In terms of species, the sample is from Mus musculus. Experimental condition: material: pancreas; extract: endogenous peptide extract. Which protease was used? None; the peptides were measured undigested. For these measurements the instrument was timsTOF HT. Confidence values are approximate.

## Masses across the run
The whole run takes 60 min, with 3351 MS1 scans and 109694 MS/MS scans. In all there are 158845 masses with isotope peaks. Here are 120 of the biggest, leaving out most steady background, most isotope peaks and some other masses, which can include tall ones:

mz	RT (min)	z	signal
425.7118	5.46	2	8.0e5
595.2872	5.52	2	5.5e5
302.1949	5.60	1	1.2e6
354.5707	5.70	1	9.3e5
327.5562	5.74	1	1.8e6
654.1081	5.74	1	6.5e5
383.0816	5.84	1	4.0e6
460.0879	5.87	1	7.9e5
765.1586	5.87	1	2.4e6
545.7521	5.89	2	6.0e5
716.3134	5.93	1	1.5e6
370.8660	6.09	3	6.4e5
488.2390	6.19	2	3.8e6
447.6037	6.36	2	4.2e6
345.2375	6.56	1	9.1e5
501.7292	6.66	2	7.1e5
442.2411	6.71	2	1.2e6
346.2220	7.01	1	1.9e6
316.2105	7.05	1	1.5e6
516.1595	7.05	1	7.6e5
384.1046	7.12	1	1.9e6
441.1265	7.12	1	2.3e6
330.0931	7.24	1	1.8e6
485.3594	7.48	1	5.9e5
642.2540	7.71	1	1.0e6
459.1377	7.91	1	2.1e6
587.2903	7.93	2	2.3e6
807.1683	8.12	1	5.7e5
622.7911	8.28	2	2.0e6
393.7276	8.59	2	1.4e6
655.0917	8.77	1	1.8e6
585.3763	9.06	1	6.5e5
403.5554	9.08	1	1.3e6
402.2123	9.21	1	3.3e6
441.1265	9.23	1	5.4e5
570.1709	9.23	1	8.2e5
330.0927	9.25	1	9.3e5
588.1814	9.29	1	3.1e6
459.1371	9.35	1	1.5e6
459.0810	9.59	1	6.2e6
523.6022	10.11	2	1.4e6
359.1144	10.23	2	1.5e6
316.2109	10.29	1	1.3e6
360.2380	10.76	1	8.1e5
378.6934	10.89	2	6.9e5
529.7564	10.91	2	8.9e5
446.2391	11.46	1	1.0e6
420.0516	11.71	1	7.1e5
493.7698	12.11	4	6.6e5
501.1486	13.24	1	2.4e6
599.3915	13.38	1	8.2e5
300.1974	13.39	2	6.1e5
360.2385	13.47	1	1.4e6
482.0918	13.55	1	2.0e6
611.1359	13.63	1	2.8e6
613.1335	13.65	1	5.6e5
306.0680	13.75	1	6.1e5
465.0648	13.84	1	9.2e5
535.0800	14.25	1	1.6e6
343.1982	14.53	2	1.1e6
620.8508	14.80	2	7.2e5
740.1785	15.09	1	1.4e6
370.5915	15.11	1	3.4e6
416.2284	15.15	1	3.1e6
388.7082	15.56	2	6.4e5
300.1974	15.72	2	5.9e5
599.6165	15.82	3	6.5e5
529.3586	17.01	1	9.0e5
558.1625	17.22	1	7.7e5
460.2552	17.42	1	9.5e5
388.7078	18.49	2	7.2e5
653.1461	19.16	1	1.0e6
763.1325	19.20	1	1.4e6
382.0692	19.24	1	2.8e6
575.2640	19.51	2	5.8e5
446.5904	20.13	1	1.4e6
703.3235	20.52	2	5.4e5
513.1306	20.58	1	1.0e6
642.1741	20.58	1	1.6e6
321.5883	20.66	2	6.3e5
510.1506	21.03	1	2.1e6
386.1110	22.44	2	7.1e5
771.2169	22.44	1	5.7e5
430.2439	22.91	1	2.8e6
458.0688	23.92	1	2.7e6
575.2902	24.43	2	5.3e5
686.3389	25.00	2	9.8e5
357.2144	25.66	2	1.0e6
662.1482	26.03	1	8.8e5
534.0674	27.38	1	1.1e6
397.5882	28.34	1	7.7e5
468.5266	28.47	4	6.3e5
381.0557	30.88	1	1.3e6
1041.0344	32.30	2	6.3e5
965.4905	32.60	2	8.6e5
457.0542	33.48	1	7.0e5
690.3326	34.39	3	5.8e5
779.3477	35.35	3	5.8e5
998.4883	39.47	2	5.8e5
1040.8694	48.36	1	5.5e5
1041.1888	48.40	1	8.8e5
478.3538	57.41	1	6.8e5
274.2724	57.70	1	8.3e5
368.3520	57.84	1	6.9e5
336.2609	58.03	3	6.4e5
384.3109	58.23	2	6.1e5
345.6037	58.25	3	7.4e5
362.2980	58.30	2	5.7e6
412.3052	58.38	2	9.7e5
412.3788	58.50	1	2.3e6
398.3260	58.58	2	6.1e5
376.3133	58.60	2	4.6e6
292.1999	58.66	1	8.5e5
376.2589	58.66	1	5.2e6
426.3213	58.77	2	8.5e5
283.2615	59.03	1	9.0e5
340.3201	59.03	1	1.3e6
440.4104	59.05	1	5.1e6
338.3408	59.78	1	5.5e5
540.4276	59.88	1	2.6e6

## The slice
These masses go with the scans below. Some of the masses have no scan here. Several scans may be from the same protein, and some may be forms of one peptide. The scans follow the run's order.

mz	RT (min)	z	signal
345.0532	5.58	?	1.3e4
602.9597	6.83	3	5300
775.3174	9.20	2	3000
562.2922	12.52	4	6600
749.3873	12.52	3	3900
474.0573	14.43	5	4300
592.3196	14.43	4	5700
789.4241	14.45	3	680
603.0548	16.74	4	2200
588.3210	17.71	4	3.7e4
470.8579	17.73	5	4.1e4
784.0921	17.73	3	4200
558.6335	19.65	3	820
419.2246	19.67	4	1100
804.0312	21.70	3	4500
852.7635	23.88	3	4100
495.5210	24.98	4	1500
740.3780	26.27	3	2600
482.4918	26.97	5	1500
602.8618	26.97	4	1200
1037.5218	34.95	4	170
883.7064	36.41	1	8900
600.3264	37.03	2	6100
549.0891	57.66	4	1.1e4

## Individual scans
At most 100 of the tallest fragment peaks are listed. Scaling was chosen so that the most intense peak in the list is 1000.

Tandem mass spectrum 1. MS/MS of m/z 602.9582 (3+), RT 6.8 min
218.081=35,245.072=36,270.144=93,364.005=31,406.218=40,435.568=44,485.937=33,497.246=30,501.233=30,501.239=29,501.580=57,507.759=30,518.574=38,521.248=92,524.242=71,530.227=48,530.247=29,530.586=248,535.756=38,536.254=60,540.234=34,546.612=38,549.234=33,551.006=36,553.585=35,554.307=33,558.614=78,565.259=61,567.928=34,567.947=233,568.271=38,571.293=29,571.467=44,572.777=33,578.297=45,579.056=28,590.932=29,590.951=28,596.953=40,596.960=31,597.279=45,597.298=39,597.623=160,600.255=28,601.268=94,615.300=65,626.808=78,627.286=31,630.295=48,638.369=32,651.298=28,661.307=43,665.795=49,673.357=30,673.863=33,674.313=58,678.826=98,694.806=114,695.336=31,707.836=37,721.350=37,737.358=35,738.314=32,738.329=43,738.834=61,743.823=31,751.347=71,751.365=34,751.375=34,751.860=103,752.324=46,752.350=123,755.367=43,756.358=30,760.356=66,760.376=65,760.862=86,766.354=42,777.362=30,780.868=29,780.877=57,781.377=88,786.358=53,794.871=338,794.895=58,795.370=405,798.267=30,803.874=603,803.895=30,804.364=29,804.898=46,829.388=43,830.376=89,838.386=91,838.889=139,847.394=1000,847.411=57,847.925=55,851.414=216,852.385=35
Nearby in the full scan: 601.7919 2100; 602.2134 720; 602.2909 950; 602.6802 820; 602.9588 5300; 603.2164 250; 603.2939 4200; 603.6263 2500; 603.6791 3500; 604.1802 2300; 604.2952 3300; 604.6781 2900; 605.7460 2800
Labelled peaks: 600.26 [y5] | 756.36 [y6 +R] | 678.83 [y11++] | 760.36 [y12++ +Y] | 803.87 [y13++ +S] | 536.25 [y13+++] | 847.39 [y14++ +S] | 565.26 [y14+++] | 794.87 [b13++] | 851.41 [b14++ +L] | 751.35 [y12-H2O++] | 751.86 [y12-NH3++] | 795.37 [y13-NH3++] | 838.39 [y14-H2O++] | 838.89 [y14-NH3++] | 270.14 [b3-H2O] | 721.35 [b12-H2O++] | 786.36 [b13-NH3++] | 596.95 [precursor-H2O+++] | 597.28 [precursor-NH3+++] | 760.86 [y12++ iso1]
Matches:
* LSSYQTNKERHDELS (prob. 98%)

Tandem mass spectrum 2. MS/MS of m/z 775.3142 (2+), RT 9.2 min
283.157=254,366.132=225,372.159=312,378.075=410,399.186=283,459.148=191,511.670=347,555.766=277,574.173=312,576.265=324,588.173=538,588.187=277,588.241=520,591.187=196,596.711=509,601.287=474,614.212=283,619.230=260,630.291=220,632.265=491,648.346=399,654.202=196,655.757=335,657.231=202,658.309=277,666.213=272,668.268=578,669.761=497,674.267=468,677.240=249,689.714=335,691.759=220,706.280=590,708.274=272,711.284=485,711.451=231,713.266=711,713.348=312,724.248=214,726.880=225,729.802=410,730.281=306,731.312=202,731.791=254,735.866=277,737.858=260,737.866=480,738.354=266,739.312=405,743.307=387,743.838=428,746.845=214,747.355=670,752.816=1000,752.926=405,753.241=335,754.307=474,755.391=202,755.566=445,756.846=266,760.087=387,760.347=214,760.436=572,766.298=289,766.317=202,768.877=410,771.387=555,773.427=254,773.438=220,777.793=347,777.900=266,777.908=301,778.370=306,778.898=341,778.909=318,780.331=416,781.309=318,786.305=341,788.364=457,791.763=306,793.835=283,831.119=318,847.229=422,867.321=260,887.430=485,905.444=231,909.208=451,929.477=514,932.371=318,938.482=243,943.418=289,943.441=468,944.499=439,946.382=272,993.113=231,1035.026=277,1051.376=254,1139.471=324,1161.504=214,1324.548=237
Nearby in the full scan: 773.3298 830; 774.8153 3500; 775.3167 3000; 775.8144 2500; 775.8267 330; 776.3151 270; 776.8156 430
Labelled peaks: no ion series assigned
Matches: unidentified

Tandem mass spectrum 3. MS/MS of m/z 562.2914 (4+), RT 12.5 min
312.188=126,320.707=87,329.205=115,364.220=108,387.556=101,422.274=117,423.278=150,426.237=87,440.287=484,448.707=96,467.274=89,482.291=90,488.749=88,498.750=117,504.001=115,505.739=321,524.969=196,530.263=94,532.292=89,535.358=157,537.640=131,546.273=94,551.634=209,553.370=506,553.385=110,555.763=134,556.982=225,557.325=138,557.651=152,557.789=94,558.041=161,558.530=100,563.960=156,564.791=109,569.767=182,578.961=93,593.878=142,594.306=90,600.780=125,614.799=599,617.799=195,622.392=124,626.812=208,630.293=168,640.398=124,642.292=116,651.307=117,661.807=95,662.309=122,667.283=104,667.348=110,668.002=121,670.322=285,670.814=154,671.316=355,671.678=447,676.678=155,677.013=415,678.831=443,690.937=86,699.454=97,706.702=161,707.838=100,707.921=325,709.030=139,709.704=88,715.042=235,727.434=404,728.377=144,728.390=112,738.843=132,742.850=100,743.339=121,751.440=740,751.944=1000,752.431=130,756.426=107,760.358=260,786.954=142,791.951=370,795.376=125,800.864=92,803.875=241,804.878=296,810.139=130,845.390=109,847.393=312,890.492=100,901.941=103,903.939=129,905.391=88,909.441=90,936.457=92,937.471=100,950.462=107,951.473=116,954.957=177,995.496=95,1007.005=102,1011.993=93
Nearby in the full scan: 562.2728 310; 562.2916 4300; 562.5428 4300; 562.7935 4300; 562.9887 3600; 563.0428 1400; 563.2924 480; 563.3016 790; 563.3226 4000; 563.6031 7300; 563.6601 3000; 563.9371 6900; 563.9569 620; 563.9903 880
Relative to scan 1, this peptide measures about 439.28 Da heavier. The peaks in common include that scan's y11++, y12++, y13++ and y14++.
Labelled peaks: 614.80 [y10++] | 678.83 [y11++ +Q] | 760.36 [y12++ +Y] | 803.88 [y13++ +S] | 847.39 [y14++ +S] | 903.94 [y15++ +L] | 530.26 [y18++++ +PLT] | 440.29 [b4] | 553.37 [b5 +L] | 640.40 [b6 +S] | 320.71 [b6++] | 727.43 [b7 +S] | 364.22 [b7++] | 890.49 [b8 +Y] | 676.68 [b17+++] | 995.50 [y8-H2O] | 555.76 [y9-NH3++] | 670.32 [y11-NH3++] | 422.27 [b4-H2O] | 535.36 [b5-H2O] | 622.39 [b6-H2O] | 312.19 [b6-NH3++] | 557.79 [precursor-H2O++++] | 558.04 [precursor-NH3++++]
Matches:
* KPLTLSSYQTNKERHDELS (prob. 90%)

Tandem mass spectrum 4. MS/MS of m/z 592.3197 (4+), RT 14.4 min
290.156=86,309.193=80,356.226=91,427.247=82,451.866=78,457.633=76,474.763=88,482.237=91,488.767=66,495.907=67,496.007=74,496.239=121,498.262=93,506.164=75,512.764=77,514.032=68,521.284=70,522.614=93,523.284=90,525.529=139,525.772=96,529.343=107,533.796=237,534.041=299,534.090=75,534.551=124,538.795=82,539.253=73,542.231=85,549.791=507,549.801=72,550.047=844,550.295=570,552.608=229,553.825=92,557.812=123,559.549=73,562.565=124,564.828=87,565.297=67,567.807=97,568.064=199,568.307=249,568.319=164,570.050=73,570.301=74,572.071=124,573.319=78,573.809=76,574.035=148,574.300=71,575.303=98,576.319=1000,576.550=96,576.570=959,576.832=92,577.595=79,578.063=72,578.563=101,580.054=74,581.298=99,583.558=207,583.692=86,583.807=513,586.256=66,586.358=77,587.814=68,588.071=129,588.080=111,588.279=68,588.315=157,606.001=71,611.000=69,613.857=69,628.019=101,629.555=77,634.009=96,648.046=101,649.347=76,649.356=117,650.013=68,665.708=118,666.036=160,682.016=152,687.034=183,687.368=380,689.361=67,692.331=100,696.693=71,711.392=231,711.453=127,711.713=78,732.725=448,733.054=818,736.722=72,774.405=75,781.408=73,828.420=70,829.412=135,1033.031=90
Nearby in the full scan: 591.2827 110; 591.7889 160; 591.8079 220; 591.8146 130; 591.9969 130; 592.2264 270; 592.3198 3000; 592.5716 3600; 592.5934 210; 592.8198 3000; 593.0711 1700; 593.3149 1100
Labelled peaks: 711.45 [y6] | 356.23 [y6++] | 613.86 [y10++] | 687.37 [y11++ +M(+15.99)] | 781.41 [y13++ +TS] | 687.03 [y17+++] | 732.73 [y18+++ +H] | 549.79 [y18++++] | 578.06 [y19++++ +L] | 521.28 [b5] | 828.42 [b14++] | 552.61 [b14+++] | 290.16 [b3-H2O] | 576.32 [precursor-CH4SO++++] | 587.81 [precursor-H2O++++] | 588.07 [precursor-NH3++++] | 550.05 [y18++++ iso1] | 550.30 [y18++++ iso2] | 576.57 [precursor-CH4SO++++ iso1] | 733.05 [y18+++ iso1]
Matches:
* GLHNVRQTSM(+15.99)FPRDPKRLTP (prob. 90%)

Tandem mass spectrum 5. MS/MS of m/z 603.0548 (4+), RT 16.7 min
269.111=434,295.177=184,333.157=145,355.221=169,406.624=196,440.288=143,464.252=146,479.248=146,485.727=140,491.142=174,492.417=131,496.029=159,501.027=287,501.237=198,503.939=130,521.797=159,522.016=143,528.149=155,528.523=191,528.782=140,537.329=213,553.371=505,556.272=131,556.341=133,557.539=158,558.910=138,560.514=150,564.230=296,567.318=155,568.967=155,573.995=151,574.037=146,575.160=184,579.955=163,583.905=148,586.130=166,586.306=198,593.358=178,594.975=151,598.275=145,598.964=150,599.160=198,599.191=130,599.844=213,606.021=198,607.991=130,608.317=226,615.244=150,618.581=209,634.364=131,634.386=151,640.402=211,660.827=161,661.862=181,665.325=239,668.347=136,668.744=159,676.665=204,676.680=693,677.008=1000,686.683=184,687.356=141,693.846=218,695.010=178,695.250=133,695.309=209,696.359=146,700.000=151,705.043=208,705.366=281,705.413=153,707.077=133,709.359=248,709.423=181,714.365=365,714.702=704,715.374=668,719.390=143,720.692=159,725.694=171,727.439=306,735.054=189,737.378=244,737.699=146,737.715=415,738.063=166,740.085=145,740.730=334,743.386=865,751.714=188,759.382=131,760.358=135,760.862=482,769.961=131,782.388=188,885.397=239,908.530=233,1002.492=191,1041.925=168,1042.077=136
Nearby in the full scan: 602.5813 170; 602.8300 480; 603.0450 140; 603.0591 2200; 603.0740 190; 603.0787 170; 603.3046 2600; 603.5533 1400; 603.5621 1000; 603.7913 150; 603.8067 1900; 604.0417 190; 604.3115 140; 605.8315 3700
Against scan 3, the neutral mass is about 163.05 Da heavier. Recurring here: scan 3's b4, b5, b6, b7 and b17+++. Moved by the same mass, divided by the ion's charge: that scan's y11++ to 760.36 (y12++ here), y13++ to 885.40 (y14++ here).
Labelled peaks: 269.11 [y2 +SY] | 760.36 [y12++] | 885.40 [y14++ +SY] | 440.29 [b4] | 553.37 [b5 +L] | 640.40 [b6 +S] | 727.44 [b7 +S] | 676.68 [b17+++] | 714.37 [b18+++ +L] | 743.39 [b19+++ +S] | 709.42 [b7-H2O] | 355.22 [b7-H2O++] | 608.32 [b11-H2O++] | 737.38 [b13-NH3++] | 714.70 [b18+++ iso1]
Matches:
* KPLTLSSYQTNKERHDELSY (prob. 90%)

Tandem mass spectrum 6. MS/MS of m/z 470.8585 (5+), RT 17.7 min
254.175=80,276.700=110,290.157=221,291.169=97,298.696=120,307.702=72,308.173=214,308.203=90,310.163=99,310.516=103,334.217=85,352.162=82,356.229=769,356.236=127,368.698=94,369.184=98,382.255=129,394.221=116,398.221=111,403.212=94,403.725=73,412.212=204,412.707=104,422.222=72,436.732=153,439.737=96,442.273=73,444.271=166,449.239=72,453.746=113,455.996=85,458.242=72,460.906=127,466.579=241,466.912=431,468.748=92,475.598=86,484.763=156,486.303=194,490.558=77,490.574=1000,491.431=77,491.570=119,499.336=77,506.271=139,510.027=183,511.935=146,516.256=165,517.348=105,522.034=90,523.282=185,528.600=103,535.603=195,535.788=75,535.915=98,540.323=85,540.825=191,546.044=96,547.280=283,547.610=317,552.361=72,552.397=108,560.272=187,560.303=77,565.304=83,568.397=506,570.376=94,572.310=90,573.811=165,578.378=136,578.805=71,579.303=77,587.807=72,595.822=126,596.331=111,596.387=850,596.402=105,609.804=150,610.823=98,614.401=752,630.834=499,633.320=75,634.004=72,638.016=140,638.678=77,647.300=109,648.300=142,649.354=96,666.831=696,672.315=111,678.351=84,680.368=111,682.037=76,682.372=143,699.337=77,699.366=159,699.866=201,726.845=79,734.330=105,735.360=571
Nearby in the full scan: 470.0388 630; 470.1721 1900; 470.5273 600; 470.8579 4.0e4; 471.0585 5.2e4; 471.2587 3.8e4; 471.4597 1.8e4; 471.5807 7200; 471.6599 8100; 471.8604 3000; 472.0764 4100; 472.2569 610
Labelled peaks: 486.30 [y4] | 614.40 [y5 +K] | 307.70 [y5++] | 356.23 [y6++ +P] | 540.32 [y9++ +PRD] | 308.17 [b3 +GLH] | 422.22 [b4 +N] | 453.75 [b8++] | 547.28 [b14+++] | 596.39 [y5-H2O] | 298.70 [y5-H2O++] | 290.16 [b3-H2O] | 394.22 [b7-H2O++] | 382.26 [int PKR] | 499.34 [int KRLT] | 516.26 [int FPRD] | 547.61 [b14+++ iso1]
Matches:
* GLHNVRQTSMFPRDPKRLTP (prob. 90%)

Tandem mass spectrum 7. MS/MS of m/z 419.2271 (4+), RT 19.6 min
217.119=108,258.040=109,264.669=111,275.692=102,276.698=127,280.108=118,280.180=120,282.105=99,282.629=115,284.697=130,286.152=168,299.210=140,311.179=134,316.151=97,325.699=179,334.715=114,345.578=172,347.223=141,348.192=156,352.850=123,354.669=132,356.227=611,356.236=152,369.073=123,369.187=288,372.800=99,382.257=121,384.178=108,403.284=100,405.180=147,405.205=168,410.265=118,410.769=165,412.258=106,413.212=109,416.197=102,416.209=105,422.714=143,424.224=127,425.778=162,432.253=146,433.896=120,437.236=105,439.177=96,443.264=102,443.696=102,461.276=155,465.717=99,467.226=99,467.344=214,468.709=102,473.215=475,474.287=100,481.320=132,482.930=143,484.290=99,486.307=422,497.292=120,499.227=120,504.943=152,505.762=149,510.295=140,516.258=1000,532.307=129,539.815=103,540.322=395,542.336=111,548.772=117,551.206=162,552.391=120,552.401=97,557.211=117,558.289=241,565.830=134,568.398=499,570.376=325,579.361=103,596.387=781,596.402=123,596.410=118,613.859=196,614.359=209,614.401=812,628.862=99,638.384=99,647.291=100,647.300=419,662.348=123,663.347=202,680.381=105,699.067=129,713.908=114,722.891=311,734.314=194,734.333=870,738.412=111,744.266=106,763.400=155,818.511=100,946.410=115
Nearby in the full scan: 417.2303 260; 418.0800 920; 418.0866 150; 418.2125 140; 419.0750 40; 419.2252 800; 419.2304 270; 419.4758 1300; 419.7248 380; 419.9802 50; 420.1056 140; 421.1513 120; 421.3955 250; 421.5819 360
Relative to scan 6, this peptide measures about 676.38 Da lighter. The peaks in common include scan 6's y4, y5, y6++ and y9++.
Labelled peaks: 217.12 [y2 +TP] | 486.31 [y4 +RL] | 614.40 [y5 +K] | 356.23 [y6++ +P] | 540.32 [y9++ +PRD] | 613.86 [y10++ +F] | 722.89 [y12++ +SM] | 596.39 [y5-H2O] | 347.22 [y6-H2O++] | 416.20 [b7-NH3++] | 946.41 [b8-NH3] | 473.22 [b8-H2O++] | 369.19 [int PRD] | 382.26 [int PKR] | 516.26 [int FPRD] | 614.36 [y10++ iso1]
Matches:
* QTSMFPRDPKRLTP (prob. 99%)

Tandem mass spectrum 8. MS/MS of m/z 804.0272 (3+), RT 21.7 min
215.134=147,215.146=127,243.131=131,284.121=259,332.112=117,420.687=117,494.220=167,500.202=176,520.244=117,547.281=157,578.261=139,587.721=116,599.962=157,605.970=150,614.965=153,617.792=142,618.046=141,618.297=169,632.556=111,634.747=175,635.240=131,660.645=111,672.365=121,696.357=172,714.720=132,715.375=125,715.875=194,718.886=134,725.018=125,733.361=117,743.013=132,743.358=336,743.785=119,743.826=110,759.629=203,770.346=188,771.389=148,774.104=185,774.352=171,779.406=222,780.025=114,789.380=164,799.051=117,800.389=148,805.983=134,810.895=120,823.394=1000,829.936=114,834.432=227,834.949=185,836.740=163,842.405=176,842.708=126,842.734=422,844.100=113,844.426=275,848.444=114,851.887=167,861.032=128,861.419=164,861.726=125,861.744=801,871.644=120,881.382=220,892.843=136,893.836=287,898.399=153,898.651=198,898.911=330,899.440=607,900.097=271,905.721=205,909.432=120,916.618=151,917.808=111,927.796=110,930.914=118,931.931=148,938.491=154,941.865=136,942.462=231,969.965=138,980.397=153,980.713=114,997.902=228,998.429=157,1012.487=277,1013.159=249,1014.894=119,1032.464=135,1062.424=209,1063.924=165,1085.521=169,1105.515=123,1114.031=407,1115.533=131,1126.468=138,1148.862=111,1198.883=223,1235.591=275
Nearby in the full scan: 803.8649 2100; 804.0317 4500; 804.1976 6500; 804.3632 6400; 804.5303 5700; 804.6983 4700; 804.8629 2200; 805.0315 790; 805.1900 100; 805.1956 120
Labelled peaks: no ion series assigned
Matches: no reliable match

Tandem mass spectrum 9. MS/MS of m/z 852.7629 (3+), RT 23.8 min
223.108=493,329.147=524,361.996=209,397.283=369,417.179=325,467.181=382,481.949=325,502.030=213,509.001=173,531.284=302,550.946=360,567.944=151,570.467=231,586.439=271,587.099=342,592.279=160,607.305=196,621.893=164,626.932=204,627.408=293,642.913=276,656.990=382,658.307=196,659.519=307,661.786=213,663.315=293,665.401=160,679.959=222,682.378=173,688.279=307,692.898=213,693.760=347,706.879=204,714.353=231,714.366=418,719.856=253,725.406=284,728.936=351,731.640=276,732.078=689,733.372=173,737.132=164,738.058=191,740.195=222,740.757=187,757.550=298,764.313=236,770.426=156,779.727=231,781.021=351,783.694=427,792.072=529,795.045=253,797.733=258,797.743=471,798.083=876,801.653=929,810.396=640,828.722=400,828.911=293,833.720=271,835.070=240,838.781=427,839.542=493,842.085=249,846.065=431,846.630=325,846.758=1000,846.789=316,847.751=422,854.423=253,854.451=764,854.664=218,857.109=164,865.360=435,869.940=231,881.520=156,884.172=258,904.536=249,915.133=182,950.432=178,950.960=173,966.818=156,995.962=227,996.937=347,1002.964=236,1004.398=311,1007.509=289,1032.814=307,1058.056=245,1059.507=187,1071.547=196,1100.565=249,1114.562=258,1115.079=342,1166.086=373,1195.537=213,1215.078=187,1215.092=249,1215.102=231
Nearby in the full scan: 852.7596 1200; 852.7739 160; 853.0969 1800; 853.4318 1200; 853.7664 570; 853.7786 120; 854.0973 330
Labelled peaks: 329.15 [y2 +YF] | 658.31 [y5 +ELS] | 1195.54 [y9] | 1166.09 [y19++] | 1114.56 [b19++] | 950.43 [y15-NH3++] | 846.76 [precursor-H2O+++]
Matches:
* KPLTLSSYQTNKERHDELSYF (prob. 60%)
* something unlisted (prob. 40%)

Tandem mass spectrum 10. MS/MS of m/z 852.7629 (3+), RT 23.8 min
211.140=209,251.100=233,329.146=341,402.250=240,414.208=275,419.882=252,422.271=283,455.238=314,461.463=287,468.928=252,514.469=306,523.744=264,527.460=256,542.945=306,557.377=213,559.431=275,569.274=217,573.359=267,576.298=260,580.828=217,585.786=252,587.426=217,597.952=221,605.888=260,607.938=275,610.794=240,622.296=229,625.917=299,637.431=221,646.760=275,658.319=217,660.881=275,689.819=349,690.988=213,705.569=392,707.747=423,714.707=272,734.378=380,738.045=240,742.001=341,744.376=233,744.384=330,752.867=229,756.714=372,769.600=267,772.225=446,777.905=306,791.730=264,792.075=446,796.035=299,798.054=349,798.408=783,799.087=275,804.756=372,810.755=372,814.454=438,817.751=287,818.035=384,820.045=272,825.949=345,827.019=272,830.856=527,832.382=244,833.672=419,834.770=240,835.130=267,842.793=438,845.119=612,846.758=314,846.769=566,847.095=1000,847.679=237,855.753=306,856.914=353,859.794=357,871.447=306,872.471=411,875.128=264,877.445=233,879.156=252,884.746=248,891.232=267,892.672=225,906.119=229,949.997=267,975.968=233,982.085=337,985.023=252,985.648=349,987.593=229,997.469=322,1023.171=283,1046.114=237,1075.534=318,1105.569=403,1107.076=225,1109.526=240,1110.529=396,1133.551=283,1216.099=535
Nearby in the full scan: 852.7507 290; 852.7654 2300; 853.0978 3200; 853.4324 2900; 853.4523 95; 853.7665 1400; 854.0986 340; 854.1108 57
Labelled peaks: 329.15 [y2 +YF] | 658.32 [y5 +ELS] | 1109.53 [y18++] | 950.00 [b16++] | 422.27 [b4-H2O] | 872.47 [b8-H2O] | 1105.57 [b19-H2O++] | 846.76 [precursor-H2O+++] | 847.10 [precursor-NH3+++]
Matches:
* KPLTLSSYQTNKERHDELSYF (prob. 60%)
* something unlisted (prob. 40%)

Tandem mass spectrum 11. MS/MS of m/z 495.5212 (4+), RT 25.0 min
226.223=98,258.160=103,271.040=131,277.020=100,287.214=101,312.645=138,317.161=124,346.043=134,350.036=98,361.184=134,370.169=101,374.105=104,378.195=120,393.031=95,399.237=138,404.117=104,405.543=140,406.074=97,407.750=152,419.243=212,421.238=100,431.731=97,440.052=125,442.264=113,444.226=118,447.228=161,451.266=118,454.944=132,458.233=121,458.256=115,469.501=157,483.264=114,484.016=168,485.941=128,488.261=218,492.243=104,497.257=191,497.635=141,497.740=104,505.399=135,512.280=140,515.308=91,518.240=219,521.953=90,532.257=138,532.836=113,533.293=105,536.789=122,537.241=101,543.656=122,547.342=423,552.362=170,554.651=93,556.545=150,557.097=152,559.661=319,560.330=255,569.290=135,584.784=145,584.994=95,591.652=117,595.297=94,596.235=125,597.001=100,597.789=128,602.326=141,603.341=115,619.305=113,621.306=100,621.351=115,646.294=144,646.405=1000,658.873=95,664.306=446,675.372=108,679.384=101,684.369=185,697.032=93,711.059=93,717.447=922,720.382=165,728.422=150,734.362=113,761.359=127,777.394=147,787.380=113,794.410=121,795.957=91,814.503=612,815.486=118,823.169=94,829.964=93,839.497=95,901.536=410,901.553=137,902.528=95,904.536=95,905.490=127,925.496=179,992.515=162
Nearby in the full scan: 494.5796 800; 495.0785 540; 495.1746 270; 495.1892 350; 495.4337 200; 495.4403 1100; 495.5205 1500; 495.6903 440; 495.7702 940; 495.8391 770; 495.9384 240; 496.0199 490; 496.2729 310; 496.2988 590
Labelled peaks: 419.24 [y3 +RLM] | 547.34 [y4 +K] | 646.41 [y5 +V] | 717.45 [y6 +A] | 814.50 [y7 +P] | 407.75 [y7++] | 901.54 [y8 +S] | 451.27 [y8++] | 515.31 [y9++ +K] | 559.66 [y14+++] | 399.24 [y7-NH3++] | 442.26 [y8-H2O++] | 829.96 [y14-H2O++] | 552.36 [int PAVKR]
Matches:
* (+42.01)-METRYNLKSPAVKRLM (prob. 99%)

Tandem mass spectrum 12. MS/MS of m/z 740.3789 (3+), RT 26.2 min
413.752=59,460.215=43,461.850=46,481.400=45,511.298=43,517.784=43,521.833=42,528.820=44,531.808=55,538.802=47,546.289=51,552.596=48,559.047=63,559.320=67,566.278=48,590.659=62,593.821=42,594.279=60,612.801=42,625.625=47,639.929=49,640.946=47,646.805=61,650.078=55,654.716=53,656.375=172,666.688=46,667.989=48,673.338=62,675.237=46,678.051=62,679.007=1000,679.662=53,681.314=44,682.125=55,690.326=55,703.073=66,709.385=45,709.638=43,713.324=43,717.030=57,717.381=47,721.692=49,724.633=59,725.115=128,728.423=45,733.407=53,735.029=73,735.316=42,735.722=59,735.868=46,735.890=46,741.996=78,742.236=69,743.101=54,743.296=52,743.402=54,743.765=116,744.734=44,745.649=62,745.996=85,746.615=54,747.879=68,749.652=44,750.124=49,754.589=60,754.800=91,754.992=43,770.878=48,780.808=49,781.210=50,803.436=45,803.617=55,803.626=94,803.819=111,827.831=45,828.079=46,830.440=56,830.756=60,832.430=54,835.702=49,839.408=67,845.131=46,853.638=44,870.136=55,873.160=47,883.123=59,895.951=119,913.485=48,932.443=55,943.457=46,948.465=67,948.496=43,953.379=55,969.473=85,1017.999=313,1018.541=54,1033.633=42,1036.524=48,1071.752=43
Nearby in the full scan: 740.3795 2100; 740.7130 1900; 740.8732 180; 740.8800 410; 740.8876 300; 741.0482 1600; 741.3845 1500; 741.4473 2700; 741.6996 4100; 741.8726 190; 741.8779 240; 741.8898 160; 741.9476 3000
Labelled peaks: 559.32 [y5] | 656.38 [y6 +P] | 743.40 [y7 +S] | 830.44 [y8 +S] | 895.95 [y17++] | 969.47 [y18++ +F] | 1018.00 [y19++ +P] | 679.01 [y19+++] | 612.80 [b12-H2O++]
Matches:
* AIPFQSPRNSGSFSSPSISPR (prob. 90%)

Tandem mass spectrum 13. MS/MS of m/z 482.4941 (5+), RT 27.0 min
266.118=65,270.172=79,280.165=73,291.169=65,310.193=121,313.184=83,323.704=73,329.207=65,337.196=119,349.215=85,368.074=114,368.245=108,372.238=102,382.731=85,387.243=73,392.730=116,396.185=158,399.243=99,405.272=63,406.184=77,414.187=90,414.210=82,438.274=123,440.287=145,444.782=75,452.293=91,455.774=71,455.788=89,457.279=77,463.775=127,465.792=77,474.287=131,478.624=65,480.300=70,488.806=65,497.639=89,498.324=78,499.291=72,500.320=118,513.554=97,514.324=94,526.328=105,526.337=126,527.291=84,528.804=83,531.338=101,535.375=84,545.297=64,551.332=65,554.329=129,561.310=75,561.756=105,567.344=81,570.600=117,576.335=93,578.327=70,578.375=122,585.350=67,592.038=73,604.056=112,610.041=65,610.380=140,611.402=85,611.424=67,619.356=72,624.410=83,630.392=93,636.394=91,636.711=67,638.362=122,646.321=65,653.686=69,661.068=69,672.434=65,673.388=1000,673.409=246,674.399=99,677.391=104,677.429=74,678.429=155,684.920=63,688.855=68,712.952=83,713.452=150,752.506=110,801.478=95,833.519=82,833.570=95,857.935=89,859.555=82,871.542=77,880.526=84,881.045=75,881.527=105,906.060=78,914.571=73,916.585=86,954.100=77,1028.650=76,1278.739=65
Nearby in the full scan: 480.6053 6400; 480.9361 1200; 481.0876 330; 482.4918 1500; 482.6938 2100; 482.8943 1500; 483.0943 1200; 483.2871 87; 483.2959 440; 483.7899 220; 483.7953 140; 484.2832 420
Labelled peaks: 576.34 [y6] | 673.39 [y7 +P] | 337.20 [y7++] | 801.48 [y8 +K] | 914.57 [y9 +L] | 514.32 [y10++ +I] | 578.38 [y11++ +K] | 677.43 [y13++ +PT] | 712.95 [y14++ +A] | 833.52 [y16++ +LK] | 954.10 [y19++ +PSG] | 636.39 [y19+++] | 392.73 [y8-NH3++] | 313.18 [int KPS] | 440.29 [int PTKI] | 554.33 [int PSGLKA]
Matches:
* (+42.01)-SMLKPSGLKAPTKILKPGSTALK (prob. 90%)

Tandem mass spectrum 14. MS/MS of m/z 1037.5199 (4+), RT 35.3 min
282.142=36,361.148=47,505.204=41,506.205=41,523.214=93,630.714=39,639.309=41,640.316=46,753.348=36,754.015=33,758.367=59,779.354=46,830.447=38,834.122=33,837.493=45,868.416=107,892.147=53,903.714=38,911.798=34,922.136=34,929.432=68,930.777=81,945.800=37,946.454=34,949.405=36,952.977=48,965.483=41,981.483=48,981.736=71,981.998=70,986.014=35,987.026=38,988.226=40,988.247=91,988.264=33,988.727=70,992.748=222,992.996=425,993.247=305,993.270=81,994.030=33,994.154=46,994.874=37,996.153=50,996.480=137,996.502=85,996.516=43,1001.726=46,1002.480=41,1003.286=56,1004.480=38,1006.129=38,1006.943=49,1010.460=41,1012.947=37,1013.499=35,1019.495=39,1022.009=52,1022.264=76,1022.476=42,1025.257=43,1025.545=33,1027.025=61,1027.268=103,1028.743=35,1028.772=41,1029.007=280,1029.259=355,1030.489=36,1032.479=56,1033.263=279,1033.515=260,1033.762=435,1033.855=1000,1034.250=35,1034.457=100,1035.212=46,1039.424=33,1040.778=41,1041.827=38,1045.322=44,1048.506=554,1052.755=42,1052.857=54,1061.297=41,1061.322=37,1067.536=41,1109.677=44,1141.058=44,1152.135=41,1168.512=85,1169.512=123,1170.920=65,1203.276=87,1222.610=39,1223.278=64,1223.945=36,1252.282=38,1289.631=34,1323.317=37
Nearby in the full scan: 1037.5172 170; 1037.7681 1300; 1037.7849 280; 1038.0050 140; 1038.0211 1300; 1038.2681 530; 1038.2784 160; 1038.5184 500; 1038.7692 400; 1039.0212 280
Labelled peaks: no ion series assigned
Matches: none found

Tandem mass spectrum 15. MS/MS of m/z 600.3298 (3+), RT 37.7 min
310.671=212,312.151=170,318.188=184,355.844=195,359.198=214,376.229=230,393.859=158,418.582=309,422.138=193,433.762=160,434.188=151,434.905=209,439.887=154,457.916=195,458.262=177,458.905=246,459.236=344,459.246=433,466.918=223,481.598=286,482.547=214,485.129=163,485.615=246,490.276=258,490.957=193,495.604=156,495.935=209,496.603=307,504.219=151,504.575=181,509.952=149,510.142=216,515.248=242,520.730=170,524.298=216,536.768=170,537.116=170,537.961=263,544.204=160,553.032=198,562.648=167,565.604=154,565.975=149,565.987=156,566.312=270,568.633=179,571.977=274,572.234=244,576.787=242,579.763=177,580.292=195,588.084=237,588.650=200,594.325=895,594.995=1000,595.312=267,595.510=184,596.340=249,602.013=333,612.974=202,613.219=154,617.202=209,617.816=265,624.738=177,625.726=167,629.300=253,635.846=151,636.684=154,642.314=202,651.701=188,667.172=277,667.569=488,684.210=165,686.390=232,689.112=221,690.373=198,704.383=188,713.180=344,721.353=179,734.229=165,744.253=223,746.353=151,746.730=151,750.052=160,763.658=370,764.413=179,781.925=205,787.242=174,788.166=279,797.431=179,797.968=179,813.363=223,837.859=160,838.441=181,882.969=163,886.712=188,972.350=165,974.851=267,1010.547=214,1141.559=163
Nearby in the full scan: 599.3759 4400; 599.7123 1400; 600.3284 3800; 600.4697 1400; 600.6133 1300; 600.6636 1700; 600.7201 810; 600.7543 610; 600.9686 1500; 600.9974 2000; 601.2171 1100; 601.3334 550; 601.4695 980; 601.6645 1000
Labelled peaks: no ion series assigned
Matches: no reliable match

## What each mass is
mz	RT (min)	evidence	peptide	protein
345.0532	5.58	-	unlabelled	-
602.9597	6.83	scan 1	LSSYQTNKERHDELS	Cstb
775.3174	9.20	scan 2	unlabelled	-
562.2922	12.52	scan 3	KPLTLSSYQTNKERHDELS	Cstb
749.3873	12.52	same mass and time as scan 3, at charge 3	KPLTLSSYQTNKERHDELS	Cstb
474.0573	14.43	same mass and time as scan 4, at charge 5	GLHNVRQTSM(+15.99)FPRDPKRLTP	Dars1
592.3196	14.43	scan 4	GLHNVRQTSM(+15.99)FPRDPKRLTP	Dars1
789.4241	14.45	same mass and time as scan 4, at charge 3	GLHNVRQTSM(+15.99)FPRDPKRLTP	Dars1
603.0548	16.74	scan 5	KPLTLSSYQTNKERHDELSY	Cstb
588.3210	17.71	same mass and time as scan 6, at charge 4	GLHNVRQTSMFPRDPKRLTP	Dars1
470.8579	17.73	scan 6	GLHNVRQTSMFPRDPKRLTP	Dars1
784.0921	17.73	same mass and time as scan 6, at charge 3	GLHNVRQTSMFPRDPKRLTP	Dars1
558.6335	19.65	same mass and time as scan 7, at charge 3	QTSMFPRDPKRLTP	Dars1
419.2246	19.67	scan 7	QTSMFPRDPKRLTP	Dars1
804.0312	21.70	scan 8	unlabelled	-
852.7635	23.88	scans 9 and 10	KPLTLSSYQTNKERHDELSYF (uncertain)	Cstb, if the peptide is right
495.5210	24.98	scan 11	(+42.01)-METRYNLKSPAVKRLM	Ube2j1
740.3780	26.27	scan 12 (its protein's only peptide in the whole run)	AIPFQSPRNSGSFSSPSISPR	Mtus1 (rests on one peptide)
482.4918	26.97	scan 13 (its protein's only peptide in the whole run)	(+42.01)-SMLKPSGLKAPTKILKPGSTALK	Clip1 (rests on one peptide)
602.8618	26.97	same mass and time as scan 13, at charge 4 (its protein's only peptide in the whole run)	(+42.01)-SMLKPSGLKAPTKILKPGSTALK	Clip1 (rests on one peptide)
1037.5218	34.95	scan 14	unlabelled	-
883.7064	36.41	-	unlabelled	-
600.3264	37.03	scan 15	unlabelled	-
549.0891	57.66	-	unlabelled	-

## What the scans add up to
- Scans 1, 3 and 5: 3 peptides of Cystatin-B (Cstb, Q62426). These scans cover residues 78-97 of its 98 residues. Scans 9 and 10 may belong here too.
- Scans 4, 6 and 7: 2 peptides of Aspartate--tRNA ligase, cytoplasmic (Dars1, Q922B2). These scans cover residues 482-501 of its 501 residues.